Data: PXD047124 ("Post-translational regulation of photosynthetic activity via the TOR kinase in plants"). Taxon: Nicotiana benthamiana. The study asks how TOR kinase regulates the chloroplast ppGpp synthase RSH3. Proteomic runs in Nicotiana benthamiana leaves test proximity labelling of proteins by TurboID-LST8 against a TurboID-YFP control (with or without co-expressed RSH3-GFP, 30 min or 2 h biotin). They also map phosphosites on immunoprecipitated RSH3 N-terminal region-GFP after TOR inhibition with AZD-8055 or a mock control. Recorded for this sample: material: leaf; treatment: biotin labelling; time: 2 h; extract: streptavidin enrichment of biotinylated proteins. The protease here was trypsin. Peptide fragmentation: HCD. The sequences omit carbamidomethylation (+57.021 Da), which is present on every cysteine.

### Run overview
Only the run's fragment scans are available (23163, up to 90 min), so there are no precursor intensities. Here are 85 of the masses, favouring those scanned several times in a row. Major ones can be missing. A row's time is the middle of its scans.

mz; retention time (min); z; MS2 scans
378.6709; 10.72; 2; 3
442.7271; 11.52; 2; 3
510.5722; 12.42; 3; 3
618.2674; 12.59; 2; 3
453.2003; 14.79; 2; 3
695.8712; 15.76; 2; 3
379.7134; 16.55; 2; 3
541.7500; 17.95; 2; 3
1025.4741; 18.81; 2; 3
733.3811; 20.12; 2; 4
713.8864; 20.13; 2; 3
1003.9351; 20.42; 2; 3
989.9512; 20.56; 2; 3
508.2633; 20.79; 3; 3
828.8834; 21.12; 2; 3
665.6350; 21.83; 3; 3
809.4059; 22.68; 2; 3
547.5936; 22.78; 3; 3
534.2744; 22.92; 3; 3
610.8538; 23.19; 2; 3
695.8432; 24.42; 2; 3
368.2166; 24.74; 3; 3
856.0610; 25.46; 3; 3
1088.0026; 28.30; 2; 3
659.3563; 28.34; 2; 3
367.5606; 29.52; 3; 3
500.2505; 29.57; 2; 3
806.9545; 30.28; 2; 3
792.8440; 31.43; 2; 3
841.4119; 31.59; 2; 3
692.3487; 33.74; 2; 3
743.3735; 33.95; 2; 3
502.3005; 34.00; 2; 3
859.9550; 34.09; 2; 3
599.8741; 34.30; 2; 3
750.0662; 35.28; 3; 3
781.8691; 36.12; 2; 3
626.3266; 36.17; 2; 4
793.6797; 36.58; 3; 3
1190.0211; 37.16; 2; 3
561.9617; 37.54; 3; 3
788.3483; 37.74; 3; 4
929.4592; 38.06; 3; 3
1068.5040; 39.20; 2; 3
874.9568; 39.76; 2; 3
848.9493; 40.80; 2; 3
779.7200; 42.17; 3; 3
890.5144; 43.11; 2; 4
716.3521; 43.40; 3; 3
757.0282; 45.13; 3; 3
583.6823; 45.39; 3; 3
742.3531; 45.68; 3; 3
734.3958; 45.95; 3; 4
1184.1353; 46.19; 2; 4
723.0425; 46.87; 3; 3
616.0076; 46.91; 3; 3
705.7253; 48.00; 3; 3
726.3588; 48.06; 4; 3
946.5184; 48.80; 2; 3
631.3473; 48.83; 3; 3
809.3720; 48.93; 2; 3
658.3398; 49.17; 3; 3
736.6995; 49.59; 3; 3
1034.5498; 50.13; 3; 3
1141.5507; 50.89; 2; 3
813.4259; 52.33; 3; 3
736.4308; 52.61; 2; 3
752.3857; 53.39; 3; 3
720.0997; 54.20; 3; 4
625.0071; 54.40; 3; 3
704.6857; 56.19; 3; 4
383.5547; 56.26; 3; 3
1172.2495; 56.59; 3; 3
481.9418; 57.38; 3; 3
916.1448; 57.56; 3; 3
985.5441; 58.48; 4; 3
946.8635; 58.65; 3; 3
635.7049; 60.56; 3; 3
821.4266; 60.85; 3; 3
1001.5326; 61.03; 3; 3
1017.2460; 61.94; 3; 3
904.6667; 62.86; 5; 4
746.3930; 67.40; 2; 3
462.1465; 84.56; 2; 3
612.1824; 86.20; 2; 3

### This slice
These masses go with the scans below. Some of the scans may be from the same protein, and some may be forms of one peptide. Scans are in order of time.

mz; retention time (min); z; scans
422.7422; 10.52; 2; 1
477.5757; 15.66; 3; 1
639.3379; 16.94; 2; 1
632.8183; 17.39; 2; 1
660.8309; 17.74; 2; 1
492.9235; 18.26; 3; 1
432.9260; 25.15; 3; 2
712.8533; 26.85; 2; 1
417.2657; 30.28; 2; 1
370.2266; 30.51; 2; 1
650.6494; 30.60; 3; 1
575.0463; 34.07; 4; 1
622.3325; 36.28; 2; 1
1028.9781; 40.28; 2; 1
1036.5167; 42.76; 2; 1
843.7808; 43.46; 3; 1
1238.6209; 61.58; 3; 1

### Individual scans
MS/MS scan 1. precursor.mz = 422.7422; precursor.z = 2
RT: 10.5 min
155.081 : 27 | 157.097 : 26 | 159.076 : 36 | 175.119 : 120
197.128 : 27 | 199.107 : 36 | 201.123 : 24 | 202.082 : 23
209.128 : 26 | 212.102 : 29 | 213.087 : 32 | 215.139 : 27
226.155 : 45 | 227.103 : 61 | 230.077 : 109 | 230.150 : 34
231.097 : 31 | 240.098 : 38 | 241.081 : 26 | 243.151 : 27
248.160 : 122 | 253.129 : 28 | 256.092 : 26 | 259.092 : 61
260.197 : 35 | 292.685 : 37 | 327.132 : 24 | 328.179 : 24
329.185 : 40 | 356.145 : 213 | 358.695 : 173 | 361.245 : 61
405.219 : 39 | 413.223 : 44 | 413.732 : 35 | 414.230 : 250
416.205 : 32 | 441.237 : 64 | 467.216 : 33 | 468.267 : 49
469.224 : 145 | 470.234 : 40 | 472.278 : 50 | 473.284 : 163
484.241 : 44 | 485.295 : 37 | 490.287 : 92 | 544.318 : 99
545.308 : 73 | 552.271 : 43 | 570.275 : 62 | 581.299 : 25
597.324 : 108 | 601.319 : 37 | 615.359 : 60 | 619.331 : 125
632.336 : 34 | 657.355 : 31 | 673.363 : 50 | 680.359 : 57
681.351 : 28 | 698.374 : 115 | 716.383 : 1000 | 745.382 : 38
Matched peaks: y2+ = 248.160; y3+ = 361.245; y4+ = 490.287; y5+ = 619.331; y6+ = 716.383; y6++ = 358.695; b2+ = 226.155; b4+ = 484.241; b5+ = 597.324; b6+ = 698.374; y2-H2O+ = 230.150; y4-H2O+ = 472.278; y5-H2O+ = 601.319; b2-NH3+ = 209.128; b4-NH3+ = 467.216; b6-H2O+ = 680.359; b6-NH3+ = 681.351; parent-H2O++ = 413.732; parent-NH3++ = 414.230; internal IT-H2O = 197.128; internal PE-CO = 199.107; internal IT = 215.139; internal PE = 227.103; internal EE-CO = 231.097; internal EE-H2O = 241.081; internal EE = 259.092; internal PEE = 356.145; internal PEEIT = 570.275
Peptide matches:
1) KPEEITK (prob. 0.99)

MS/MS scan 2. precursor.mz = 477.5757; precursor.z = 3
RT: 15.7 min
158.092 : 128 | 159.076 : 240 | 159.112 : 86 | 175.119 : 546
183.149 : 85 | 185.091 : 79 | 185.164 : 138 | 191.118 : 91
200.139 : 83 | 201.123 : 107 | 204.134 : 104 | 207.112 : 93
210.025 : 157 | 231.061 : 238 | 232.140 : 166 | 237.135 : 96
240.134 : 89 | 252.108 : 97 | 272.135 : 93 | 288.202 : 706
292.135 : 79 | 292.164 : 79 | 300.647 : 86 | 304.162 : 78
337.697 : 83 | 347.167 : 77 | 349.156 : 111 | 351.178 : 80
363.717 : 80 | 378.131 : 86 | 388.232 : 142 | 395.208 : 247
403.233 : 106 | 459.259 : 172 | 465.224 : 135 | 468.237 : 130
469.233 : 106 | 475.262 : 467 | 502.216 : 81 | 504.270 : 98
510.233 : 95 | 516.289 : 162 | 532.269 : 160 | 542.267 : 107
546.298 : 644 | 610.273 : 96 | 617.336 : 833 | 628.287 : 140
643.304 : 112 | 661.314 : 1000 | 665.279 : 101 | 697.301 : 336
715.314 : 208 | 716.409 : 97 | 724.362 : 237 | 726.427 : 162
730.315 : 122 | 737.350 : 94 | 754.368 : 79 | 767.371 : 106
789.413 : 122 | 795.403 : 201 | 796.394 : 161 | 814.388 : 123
Matched peaks: y1+ = 175.119; y3+ = 388.232; y4+ = 475.262; y5+ = 546.298; y6+ = 617.336; y7+ = 716.409; b2+ = 237.135; b3+ = 351.178; b4+ = 465.224; b5+ = 628.287; b6+ = 715.314; b7+ = 814.388; y1-NH3+ = 158.092; y2-NH3+ = 272.135; y10-NH3++ = 532.269; b5-H2O+ = 610.273; b6-H2O+ = 697.301; b6-H2O++ = 349.156
Peptide matches:
1) VHNNYSVAASVNR (prob. 0.99)

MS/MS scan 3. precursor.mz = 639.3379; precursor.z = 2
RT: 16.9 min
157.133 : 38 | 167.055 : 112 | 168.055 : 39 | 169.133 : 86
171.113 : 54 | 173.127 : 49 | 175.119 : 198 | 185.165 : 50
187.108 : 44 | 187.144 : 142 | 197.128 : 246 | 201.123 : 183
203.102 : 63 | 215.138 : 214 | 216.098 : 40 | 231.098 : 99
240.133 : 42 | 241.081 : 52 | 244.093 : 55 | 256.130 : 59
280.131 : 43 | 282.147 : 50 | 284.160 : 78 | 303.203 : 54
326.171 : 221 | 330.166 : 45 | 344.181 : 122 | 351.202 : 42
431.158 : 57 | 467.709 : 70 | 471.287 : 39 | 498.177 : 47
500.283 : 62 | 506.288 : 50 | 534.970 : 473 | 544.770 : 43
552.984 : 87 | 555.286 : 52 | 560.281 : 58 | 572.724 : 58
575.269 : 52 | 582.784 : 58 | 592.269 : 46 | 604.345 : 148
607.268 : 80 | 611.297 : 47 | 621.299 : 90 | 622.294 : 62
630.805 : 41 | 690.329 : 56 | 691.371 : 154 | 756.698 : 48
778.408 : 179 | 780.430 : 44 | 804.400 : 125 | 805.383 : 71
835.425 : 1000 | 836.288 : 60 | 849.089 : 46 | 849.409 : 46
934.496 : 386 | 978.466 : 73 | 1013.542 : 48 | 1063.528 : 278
Matched peaks: y1+ = 175.119; y5+ = 604.345; y6+ = 691.371; y7+ = 778.408; y8+ = 835.425; y9+ = 934.496; y10+ = 1063.528; b2+ = 215.138; b3+ = 344.181; y4-NH3+ = 500.283; b2-H2O+ = 197.128; b3-H2O+ = 326.171; a2+ = 187.144; internal SL-CO = 173.127; internal SL = 201.123; internal TE-CO = 203.102; internal TE = 231.098; internal TEV = 330.166
Peptide matches:
1) LTEVGSSSLQTR (prob. 0.99)

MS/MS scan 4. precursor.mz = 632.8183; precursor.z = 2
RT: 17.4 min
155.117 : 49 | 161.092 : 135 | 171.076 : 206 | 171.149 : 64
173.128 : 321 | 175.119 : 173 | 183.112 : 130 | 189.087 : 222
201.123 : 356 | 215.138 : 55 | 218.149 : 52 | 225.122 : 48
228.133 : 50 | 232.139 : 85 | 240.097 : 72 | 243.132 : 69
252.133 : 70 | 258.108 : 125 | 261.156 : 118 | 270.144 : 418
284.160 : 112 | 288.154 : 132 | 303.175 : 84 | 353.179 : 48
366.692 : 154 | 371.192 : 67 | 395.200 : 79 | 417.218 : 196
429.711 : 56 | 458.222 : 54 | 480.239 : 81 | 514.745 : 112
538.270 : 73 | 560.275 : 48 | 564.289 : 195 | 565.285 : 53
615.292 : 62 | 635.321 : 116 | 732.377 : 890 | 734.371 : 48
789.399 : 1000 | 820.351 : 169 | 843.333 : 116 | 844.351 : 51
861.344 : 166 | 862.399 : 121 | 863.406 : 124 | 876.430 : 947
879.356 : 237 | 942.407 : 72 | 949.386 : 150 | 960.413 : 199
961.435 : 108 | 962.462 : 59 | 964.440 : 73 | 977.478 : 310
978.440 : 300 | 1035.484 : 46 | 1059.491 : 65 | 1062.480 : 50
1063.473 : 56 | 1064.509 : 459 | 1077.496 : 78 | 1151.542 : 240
Matched peaks: y1+ = 175.119; y2+ = 232.139; y3+ = 303.175; y4+ = 417.218; y5+ = 564.289; y6+ = 635.321; y7+ = 732.377; y7++ = 366.692; y8+ = 789.399; y8++ = 395.200; y9+ = 876.430; y10+ = 977.478; y11+ = 1064.509; y12+ = 1151.542; b2+ = 201.123; b3+ = 288.154; b10+ = 962.462; y9-H2O++ = 429.711; y10-H2O++ = 480.239; b2-H2O+ = 183.112; b3-H2O+ = 270.144; b4-H2O+ = 371.192; b5-H2O+ = 458.222; a2+ = 173.128; internal ST-CO = 161.092; internal ST-H2O = 171.076; internal ST = 189.087
Peptide matches:
1) LSSTSGPAFNAGR (prob. 0.99)

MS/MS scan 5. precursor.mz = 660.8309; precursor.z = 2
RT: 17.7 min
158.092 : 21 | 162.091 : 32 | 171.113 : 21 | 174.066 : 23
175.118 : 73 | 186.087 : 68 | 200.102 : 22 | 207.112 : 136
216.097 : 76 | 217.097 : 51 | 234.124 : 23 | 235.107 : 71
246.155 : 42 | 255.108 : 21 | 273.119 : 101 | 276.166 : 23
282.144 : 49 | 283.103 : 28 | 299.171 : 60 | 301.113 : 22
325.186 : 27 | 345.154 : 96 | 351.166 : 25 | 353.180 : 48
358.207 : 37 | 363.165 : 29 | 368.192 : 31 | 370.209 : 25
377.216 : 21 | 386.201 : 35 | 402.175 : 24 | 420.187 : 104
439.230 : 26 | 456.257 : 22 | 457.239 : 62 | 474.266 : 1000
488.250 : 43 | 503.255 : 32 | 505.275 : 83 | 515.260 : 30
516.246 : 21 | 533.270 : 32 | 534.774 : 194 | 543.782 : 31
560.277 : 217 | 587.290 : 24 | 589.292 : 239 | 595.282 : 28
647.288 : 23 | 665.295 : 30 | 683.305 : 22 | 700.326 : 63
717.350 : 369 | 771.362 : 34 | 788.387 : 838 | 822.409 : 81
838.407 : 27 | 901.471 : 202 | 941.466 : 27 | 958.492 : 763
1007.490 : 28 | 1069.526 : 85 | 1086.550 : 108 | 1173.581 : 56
Matched peaks: y1+ = 175.118; y2+ = 276.166; y3+ = 377.216; y4+ = 474.266; y5+ = 589.292; y6+ = 717.350; y7+ = 788.387; y8+ = 901.471; y9+ = 958.492; y10+ = 1086.550; y10++ = 543.782; y11+ = 1173.581; y11++ = 587.290; b2+ = 235.107; b3+ = 363.165; b4+ = 420.187; b5+ = 533.270; y1-NH3+ = 158.092; y4-H2O+ = 456.257; y4-NH3+ = 457.239; y6-NH3+ = 700.326; y7-NH3+ = 771.362; y9-NH3+ = 941.466; y10-NH3+ = 1069.526; y10-H2O++ = 534.774; b2-H2O+ = 217.097; b3-H2O+ = 345.154; b4-H2O+ = 402.175; b5-H2O+ = 515.260; b5-NH3+ = 516.246; a2+ = 207.112; a5+ = 505.275; internal GL = 171.113; internal QG = 186.087; internal AQ = 200.102; internal SQ = 216.097; internal SQG-H2O = 255.108; internal SQG = 273.119; internal QGL = 299.171; internal QGLA = 370.209; internal SQGL = 386.201
Peptide matches:
1) FSQGLAQDPTTR (prob. 0.99)

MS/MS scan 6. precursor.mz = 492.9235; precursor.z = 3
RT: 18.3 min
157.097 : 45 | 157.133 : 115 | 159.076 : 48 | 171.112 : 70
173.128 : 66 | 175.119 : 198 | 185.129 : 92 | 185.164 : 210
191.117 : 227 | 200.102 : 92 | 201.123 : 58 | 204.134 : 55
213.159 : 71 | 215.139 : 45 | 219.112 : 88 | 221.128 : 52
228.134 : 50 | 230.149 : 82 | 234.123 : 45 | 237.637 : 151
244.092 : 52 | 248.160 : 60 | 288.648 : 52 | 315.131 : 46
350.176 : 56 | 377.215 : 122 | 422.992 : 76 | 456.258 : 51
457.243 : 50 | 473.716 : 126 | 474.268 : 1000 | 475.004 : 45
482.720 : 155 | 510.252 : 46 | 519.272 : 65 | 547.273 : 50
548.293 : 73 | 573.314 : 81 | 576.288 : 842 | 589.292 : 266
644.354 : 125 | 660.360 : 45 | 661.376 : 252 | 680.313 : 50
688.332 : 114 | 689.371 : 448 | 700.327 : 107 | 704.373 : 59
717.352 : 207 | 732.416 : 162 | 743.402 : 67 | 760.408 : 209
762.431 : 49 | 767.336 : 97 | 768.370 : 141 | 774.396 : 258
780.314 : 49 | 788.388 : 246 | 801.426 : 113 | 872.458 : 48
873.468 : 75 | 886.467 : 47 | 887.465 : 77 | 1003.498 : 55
Against scan 5, this peptide measures about 156.10 Da heavier. The peaks in common include that scan's y1+, y3+, y4+, y5+, y6+ and y7+. Shifted by that mass: that scan's b3+ to 519.272 (b4+ here), b4+ to 576.288 (b5+ here), b5+ to 689.371 (b6+ here).
Matched peaks: y1+ = 175.119; y3+ = 377.215; y4+ = 474.268; y4++ = 237.637; y5+ = 589.292; y6+ = 717.352; y7+ = 788.388; b4+ = 519.272; b5+ = 576.288; b5++ = 288.648; b6+ = 689.371; b7+ = 760.408; b9+ = 1003.498; y4-H2O+ = 456.258; y4-NH3+ = 457.243; y6-NH3+ = 700.327; y6-H2O++ = 350.176; a5+ = 548.293; a6+ = 661.376; a7+ = 732.416; internal LA-CO = 157.133; internal GL = 171.112; internal LA = 185.129; internal AQ = 200.102; internal QD = 244.092; internal AQD = 315.131
Peptide matches:
1) RFSQGLAQDPTTR (prob. 0.99)

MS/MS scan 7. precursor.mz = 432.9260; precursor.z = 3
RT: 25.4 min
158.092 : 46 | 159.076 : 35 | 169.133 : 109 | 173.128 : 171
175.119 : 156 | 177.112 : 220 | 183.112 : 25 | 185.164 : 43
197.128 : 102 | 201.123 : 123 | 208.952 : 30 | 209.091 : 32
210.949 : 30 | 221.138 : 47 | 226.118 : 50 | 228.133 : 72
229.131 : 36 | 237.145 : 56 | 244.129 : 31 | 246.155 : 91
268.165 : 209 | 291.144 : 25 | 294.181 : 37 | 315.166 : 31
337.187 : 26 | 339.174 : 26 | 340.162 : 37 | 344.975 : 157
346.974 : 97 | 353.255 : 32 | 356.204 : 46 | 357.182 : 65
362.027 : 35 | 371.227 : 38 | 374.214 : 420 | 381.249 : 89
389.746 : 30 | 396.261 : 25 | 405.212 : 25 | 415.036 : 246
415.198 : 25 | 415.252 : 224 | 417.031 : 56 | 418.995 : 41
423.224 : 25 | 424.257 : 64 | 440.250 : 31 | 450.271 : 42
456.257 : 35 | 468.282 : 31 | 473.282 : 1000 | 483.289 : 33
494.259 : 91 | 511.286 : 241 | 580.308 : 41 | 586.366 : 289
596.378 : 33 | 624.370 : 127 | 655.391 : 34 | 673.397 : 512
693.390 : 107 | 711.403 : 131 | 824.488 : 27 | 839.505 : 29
Matched peaks: y1+ = 175.119; y2+ = 246.155; y3+ = 374.214; y4+ = 473.282; y4++ = 237.145; y5+ = 586.366; y6+ = 673.397; b2+ = 244.129; b4+ = 440.250; b5+ = 511.286; b6+ = 624.370; b7+ = 711.403; b7++ = 356.204; b8+ = 824.488; y1-NH3+ = 158.092; y2-NH3+ = 229.131; y4-NH3+ = 456.257; y6-H2O+ = 655.391; y8-H2O+ = 839.505; b2-H2O+ = 226.118; b4-NH3+ = 423.224; b5-NH3+ = 494.259; b7-H2O+ = 693.390; a5+ = 483.289; a6+ = 596.378; internal PV-CO = 169.133; internal LS-CO = 173.128; internal LS-H2O = 183.112; internal PV = 197.128; internal LS = 201.123; internal VQ = 228.133; internal PVA = 268.165; internal VALS = 371.227; internal PVAL = 381.249; internal KPVA = 396.261; internal PVALS = 468.282
Peptide matches:
1) DKPVALSIVQAR (prob. 0.99)

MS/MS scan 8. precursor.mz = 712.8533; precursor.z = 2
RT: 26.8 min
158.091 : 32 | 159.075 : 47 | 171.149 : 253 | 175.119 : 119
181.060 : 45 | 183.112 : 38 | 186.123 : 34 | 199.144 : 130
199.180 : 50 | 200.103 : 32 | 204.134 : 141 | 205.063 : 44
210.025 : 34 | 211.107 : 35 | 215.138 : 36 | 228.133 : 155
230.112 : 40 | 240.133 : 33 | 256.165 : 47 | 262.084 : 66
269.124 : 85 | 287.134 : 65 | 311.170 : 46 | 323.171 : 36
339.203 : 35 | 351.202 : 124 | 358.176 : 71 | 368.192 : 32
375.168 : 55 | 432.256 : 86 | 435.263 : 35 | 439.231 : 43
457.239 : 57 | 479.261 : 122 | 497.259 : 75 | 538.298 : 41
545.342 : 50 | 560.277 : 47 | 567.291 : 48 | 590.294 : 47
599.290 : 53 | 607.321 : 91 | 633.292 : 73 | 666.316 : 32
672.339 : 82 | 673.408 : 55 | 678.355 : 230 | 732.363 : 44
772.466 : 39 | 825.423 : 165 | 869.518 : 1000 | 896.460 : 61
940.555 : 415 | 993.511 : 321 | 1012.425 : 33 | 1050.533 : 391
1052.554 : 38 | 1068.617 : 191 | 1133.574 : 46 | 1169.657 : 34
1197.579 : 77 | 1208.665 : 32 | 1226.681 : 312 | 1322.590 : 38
Matched peaks: y2+ = 204.134; y3+ = 351.202; y5+ = 479.261; y6+ = 607.321; y7+ = 678.355; y8+ = 825.423; y9+ = 896.460; y10+ = 993.511; y10++ = 497.259; y11+ = 1050.533; y12+ = 1197.579; y12++ = 599.290; b2+ = 228.133; b3+ = 375.168; y2-H2O+ = 186.123; y6-NH3+ = 590.294; y12-CH4SO+ = 1133.574; y12-CH4SO++ = 567.291; b2-NH3+ = 211.107; b3-CH4SO+ = 311.170; b4-CH4SO+ = 368.192
Peptide matches:
1) LNM[+15.9949]GPAFAQGAFGK (prob. 0.99)
Likely interfering peptide: VVGTQAPVQLGSLR, charge 2, m/z 712.91; its peaks: y1+ = 175.119; b2+ = 199.144; b3+ = 256.165; y4+ = 432.256; y5+ = 545.342; y7+ = 772.466; y8+ = 869.518; y9+ = 940.555; y10+ = 1068.617; y11+ = 1169.657; y12+ = 1226.681

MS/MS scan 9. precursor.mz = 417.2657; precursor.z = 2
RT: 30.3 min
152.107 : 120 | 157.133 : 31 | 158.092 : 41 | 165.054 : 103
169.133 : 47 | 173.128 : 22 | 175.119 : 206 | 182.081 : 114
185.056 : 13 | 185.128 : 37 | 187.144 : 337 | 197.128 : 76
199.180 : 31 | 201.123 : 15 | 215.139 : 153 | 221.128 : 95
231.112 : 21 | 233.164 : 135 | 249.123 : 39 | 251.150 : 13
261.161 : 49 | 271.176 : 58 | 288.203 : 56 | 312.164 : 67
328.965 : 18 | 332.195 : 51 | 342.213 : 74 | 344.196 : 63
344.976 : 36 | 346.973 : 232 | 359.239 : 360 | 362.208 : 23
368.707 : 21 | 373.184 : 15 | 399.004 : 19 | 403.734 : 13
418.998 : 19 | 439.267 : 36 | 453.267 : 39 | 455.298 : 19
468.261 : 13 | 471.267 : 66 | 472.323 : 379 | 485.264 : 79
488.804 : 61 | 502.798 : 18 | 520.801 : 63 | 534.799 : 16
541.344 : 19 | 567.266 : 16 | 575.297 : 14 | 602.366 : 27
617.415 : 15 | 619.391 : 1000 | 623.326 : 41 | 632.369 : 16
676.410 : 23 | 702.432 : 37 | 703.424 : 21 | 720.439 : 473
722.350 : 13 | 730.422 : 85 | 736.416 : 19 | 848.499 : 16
Matched peaks: y1+ = 175.119; y2+ = 288.203; y3+ = 359.239; y4+ = 472.323; y5+ = 619.391; y6+ = 720.439; b2+ = 215.139; b3+ = 362.208; y1-NH3+ = 158.092; y2-NH3+ = 271.176; y3-NH3+ = 342.213; y4-NH3+ = 455.298; y5-NH3+ = 602.366; y6-H2O+ = 702.432; b2-H2O+ = 197.128; b3-H2O+ = 344.196; a2+ = 187.144; internal IA-CO = 157.133; internal IA = 185.128; internal TF-CO = 221.128; internal TF-H2O = 231.112; internal FI-CO = 233.164; internal TF = 249.123; internal FI = 261.161; internal FIA = 332.195
Peptide matches:
1) LTFIALR (prob. 0.99)

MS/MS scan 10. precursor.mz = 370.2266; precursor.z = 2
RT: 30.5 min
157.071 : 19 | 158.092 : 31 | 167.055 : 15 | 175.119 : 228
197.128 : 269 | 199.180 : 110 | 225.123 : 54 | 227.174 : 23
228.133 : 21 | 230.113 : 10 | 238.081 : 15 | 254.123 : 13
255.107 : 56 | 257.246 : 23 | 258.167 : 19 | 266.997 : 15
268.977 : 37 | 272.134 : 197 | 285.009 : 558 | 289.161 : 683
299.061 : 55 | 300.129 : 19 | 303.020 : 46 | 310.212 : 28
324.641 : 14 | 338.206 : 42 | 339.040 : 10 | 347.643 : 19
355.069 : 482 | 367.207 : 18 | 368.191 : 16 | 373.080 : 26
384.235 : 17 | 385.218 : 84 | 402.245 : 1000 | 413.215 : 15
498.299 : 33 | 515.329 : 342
Matched peaks: y1+ = 175.119; y3+ = 289.161; y4+ = 402.245; y5+ = 515.329; y5++ = 258.167; b2+ = 225.123; b3+ = 338.206; y1-NH3+ = 158.092; y3-NH3+ = 272.134; y4-H2O+ = 384.235; y4-NH3+ = 385.218; y5-NH3+ = 498.299; a2+ = 197.128; a3+ = 310.212; internal II-CO = 199.180; internal II = 227.174; internal IGG = 228.133
Peptide matches:
1) [-17.0265]-QIIIGGR (prob. 0.98)

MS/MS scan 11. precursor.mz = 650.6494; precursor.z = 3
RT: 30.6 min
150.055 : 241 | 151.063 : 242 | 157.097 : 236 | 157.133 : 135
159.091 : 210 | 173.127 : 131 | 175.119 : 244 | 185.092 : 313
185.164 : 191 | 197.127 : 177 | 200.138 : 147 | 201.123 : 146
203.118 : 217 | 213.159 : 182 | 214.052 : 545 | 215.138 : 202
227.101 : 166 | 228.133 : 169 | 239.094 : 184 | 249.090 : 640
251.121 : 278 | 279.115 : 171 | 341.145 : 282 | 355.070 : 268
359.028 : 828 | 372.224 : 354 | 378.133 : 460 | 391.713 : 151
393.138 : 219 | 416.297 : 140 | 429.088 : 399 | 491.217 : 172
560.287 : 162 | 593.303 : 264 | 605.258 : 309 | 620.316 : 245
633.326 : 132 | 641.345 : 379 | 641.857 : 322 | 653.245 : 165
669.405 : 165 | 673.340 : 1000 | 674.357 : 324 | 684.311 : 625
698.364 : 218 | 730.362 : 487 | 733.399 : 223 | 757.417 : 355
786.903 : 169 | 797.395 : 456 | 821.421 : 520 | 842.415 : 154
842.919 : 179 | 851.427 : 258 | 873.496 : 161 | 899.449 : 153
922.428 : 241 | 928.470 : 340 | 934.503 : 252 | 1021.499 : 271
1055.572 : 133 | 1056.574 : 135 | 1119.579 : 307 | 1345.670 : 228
Matched peaks: y3+ = 416.297; y6+ = 821.421; y7+ = 934.503; y9+ = 1119.579; y9++ = 560.287; y11+ = 1345.670; y11++ = 673.340; y12++ = 730.362; y13++ = 786.903; y14++ = 851.427; b2+ = 249.090; b3+ = 378.133; b4+ = 491.217; b5+ = 605.258; y3-NH3++ = 200.138; y6-CH4SO+ = 757.417; y11-CH4SO++ = 641.345; y12-CH4SO++ = 698.364; y14-H2O++ = 842.415; y14-NH3++ = 842.919; b2-CH4SO+ = 185.092; internal NPE = 341.145
Peptide matches:
1) TM[+15.9949]EINPENAIM[+15.9949]EELRK (prob. 0.99)

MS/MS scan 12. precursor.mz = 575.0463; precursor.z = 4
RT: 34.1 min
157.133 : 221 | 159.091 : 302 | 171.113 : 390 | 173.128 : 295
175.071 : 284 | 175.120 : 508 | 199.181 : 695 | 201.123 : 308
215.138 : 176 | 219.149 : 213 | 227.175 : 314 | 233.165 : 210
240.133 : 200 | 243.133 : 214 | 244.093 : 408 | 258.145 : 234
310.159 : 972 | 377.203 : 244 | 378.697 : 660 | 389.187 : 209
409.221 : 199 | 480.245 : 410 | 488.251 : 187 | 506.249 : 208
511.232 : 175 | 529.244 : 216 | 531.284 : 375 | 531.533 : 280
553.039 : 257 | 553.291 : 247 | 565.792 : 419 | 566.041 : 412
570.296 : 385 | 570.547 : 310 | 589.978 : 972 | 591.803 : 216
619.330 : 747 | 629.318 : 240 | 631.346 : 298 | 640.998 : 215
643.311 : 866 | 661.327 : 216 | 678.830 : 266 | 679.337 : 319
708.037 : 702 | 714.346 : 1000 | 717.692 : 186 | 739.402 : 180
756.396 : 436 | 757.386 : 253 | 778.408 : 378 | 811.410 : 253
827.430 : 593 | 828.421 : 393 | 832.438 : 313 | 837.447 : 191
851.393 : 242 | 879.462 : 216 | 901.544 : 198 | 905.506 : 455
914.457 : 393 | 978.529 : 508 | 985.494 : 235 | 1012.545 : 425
Matched peaks: none
Peptide matches: no reliable match

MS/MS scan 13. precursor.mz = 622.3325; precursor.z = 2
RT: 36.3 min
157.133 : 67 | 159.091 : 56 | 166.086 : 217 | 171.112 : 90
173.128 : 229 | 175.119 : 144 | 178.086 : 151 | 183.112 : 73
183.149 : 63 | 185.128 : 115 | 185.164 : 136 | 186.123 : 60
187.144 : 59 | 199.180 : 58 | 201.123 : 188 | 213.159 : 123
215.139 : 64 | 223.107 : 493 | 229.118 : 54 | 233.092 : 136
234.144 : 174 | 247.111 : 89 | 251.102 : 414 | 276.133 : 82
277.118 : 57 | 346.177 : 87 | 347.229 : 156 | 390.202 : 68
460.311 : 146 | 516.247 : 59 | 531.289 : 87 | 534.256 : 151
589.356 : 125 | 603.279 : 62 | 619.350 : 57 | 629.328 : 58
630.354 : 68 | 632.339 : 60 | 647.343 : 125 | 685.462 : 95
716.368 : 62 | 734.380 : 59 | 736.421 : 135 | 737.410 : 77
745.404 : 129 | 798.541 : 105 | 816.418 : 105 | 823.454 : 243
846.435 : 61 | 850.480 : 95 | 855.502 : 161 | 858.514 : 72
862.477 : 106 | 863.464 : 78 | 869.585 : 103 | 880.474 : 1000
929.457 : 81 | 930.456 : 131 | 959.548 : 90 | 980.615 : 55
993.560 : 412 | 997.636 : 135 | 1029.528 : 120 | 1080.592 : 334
Matched peaks: y2+ = 234.144; y3+ = 347.229; y4+ = 460.311; y5+ = 589.356; y6+ = 736.421; y7+ = 823.454; y8+ = 880.474; y9+ = 993.560; y10+ = 1080.592; b2+ = 251.102; b2-H2O+ = 233.092; b3-H2O+ = 346.177; a2+ = 223.107; internal IG = 171.112; internal SI-CO = 173.128; internal SI-H2O = 183.112; internal SI = 201.123; internal FE = 277.118; internal FEL = 390.202
Peptide matches:
1) YSIGSFELLSK (prob. 0.99)
Likely interfering peptide: VM[+15.9949]QALGVLLGVK, charge 2, m/z 622.38; its peaks: b2+ = 247.111; y7+ = 685.462; y8+ = 798.541; y9+ = 869.585; y10+ = 997.636

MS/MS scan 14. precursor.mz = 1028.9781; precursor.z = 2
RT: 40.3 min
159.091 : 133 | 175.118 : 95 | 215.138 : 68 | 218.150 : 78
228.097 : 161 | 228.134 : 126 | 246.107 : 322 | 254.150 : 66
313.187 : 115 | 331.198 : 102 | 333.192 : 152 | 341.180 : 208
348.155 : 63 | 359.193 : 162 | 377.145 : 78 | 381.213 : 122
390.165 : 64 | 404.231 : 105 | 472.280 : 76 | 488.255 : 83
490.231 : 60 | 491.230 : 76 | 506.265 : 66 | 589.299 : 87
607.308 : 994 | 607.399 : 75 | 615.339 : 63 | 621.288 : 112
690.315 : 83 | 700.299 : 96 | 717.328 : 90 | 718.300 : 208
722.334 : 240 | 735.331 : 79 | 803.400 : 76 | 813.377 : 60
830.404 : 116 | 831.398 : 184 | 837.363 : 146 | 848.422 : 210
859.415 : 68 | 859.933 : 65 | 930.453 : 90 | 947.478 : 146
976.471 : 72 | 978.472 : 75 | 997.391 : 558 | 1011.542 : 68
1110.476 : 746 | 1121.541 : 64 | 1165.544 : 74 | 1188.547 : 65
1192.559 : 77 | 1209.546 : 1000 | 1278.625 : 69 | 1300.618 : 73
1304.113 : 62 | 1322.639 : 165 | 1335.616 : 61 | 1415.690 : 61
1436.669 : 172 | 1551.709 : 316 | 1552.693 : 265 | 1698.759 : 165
Matched peaks: y2+ = 218.150; y3+ = 381.213; y5+ = 607.308; y6+ = 722.334; y7+ = 837.363; y8+ = 997.391; y9+ = 1110.476; y10+ = 1209.546; y11+ = 1322.639; y12+ = 1436.669; y13+ = 1551.709; y14+ = 1698.759; b3+ = 246.107; b4+ = 359.193; b5+ = 506.265; b6+ = 621.288; b7+ = 735.331; b8+ = 848.422; b9+ = 947.478; b12+ = 1335.616; y5-H2O+ = 589.299; b3-H2O+ = 228.097; b4-H2O+ = 341.180; b5-H2O+ = 488.255; b7-H2O+ = 717.328; b7-NH3+ = 718.300; b8-H2O+ = 830.404; b8-NH3+ = 831.398; b9-NH3+ = 930.453; a4+ = 331.198; internal TL = 215.138; internal NI = 228.134; internal FDN = 377.145; internal PEY = 390.165; internal LFDN = 490.231
Peptide matches:
1) SGTLFDNIVICDDPEYAK (prob. 0.99)

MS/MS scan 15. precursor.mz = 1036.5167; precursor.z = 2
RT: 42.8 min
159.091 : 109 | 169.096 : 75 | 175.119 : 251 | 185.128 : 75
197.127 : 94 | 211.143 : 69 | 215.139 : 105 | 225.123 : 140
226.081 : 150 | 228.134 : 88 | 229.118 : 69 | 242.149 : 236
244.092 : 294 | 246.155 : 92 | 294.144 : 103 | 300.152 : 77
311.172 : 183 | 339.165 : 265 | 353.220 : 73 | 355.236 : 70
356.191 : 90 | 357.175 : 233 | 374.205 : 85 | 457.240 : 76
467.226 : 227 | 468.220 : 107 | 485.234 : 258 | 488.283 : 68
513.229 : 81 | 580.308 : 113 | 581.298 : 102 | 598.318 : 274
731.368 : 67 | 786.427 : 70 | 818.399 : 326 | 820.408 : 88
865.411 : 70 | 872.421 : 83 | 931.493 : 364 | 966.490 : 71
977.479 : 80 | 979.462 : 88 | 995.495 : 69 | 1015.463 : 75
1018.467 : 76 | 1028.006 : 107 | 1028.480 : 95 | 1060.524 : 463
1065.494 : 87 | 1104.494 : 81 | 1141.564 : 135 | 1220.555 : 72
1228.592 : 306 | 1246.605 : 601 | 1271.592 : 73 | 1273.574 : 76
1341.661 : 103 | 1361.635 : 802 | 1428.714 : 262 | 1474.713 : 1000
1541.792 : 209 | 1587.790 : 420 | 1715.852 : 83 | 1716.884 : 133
Matched peaks: y1+ = 175.119; y2+ = 246.155; y4+ = 488.283; y6+ = 731.368; y7+ = 818.399; y8+ = 931.493; y9+ = 1060.524; y10+ = 1246.605; y11+ = 1361.635; y12+ = 1474.713; y13+ = 1587.790; y14+ = 1715.852; b2+ = 244.092; b3+ = 357.175; b4+ = 485.234; b5+ = 598.318; b9+ = 1141.564; b11+ = 1341.661; y8-H2O++ = 457.240; y10-H2O+ = 1228.592; b2-H2O+ = 226.081; b3-H2O+ = 339.165; b4-H2O+ = 467.226; b5-H2O+ = 580.308; b5-NH3+ = 581.298; b8-NH3+ = 995.495; parent-NH3++ = 1028.006; internal IA = 185.128; internal NL = 228.134; internal LD = 229.118; internal LQ = 242.149; internal LQI = 355.236; internal NLQ = 356.191; immonium W = 159.091
Peptide matches:
1) ENLQILDWELSNEEIAR (prob. 0.99)

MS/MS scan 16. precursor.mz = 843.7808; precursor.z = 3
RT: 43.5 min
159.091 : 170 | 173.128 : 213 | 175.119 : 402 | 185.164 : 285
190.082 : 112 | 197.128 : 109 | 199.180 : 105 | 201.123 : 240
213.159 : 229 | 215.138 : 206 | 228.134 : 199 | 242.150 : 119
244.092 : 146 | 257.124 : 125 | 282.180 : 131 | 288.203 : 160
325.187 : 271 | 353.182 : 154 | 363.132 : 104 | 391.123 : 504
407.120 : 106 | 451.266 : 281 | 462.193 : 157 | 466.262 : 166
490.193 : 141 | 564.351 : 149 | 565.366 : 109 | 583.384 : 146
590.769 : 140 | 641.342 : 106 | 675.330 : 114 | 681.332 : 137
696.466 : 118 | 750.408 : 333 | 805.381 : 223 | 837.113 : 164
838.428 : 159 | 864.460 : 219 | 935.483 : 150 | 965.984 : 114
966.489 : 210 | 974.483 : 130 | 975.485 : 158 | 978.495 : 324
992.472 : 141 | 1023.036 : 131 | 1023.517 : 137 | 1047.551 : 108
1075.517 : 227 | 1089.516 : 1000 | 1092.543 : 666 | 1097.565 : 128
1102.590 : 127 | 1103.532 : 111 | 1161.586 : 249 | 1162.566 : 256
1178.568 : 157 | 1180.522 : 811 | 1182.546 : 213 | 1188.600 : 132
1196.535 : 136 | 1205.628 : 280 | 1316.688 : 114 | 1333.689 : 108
Matched peaks: y1+ = 175.119; y2+ = 288.203; y3+ = 451.266; y4+ = 564.351; y6+ = 750.408; y7+ = 864.460; y8+ = 978.495; y9+ = 1092.543; y10+ = 1205.628; y11+ = 1333.689; b2+ = 213.159; b6+ = 583.384; b7+ = 696.466; y9-NH3+ = 1075.517; y10-NH3+ = 1188.600; b3-H2O+ = 282.180; b6-H2O+ = 565.366; a2+ = 185.164
Peptide matches:
1) VLSLGLLNQEEQLNNNGELYIR (prob. 0.99)

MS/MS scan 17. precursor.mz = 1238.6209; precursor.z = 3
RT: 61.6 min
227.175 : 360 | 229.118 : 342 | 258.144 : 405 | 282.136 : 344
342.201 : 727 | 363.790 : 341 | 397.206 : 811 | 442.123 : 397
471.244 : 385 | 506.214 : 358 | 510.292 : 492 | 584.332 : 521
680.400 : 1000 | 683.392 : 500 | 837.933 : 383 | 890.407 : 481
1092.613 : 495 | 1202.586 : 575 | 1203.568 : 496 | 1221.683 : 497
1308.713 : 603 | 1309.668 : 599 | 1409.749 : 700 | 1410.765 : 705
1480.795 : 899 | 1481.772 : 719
Matched peaks: y3+ = 397.206; y4+ = 510.292; y6+ = 680.400; y10+ = 1092.613; y11+ = 1221.683; y12+ = 1308.713; y13+ = 1409.749; y14+ = 1480.795; b2+ = 229.118; b3+ = 342.201; b5+ = 584.332; b6+ = 683.392; internal IL = 227.175
Peptide matches:
1) VEILEVGEEGM[+15.9949]PTEELAYNLATSEGEILGLLYSK with an M+1 precursor (prob. 0.85)

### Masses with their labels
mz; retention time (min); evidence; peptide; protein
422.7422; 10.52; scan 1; KPEEITK; Heat shock cognate protein 80-like (A0A1U7VN87)
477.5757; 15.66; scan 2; VHNNYSVAASVNR; a variant or close relative of non-specific serine/threonine protein kinase (A0A1U7X550)
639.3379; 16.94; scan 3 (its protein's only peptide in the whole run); LTEVGSSSLQTR; non-specific serine/threonine protein kinase (A0A1U7WK47) (rests on one peptide)
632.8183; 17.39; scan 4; LSSTSGPAFNAGR; psaB
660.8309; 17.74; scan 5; FSQGLAQDPTTR; psaB
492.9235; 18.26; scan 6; RFSQGLAQDPTTR; psaB
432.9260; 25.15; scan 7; DKPVALSIVQAR; psaB
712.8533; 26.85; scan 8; LNM[+15.9949]GPAFAQGAFGK; non-specific serine/threonine protein kinase (A0A1U7X550)
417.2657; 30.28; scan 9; LTFIALR; Uncharacterized protein ycf39 isoform X1 (A0A1U7XVS1)
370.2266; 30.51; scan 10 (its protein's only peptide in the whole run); [-17.0265]-QIIIGGR; Aldehyde oxidase GLOX (A0A1U7YCQ6) (rests on one peptide)
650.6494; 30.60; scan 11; TM[+15.9949]EINPENAIM[+15.9949]EELRK; Heat shock cognate protein 80-like (A0A1U7VN87)
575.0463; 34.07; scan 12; not assigned; -
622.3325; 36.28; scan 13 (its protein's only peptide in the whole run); YSIGSFELLSK; UDP-galactose transporter 2-like (A0A1U7WNG0) (rests on one peptide)
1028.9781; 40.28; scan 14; SGTLFDNIVICDDPEYAK; Calreticulin (A0A1U7YNC1)
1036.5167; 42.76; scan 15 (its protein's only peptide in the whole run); ENLQILDWELSNEEIAR; Methylecgonone reductase-like (A0A1U7WIQ0) (rests on one peptide)
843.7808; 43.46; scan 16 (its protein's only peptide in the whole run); VLSLGLLNQEEQLNNNGELYIR; Protein ECERIFERUM 1-like isoform X1 (A0A1U7XC69) (rests on one peptide)
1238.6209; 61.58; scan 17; VEILEVGEEGM[+15.9949]PTEELAYNLATSEGEILGLLYSK with an M+1 precursor; Translation initiation factor IF-2, chloroplastic (A0A1U7XF93)

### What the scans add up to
- Scans 1 and 11: 2 peptides of Heat shock cognate protein 80-like (LOC104215281, A0A1U7VN87, Nicotiana sylvestris). These scans cover residues 271-277 and 604-619 of its 699 residues.
- Scans 2 and 8: 2 peptides of non-specific serine/threonine protein kinase (LOC104235216, A0A1U7X550, Nicotiana sylvestris) or of its close relatives.
- Scans 4, 5, 6 and 7: 4 peptides of Photosystem I P700 chlorophyll a apoprotein A2 (psaB, Q3C1H9, Nicotiana sylvestris). These scans cover residues 7-19, 478-490 and 695-706 of its 734 residues.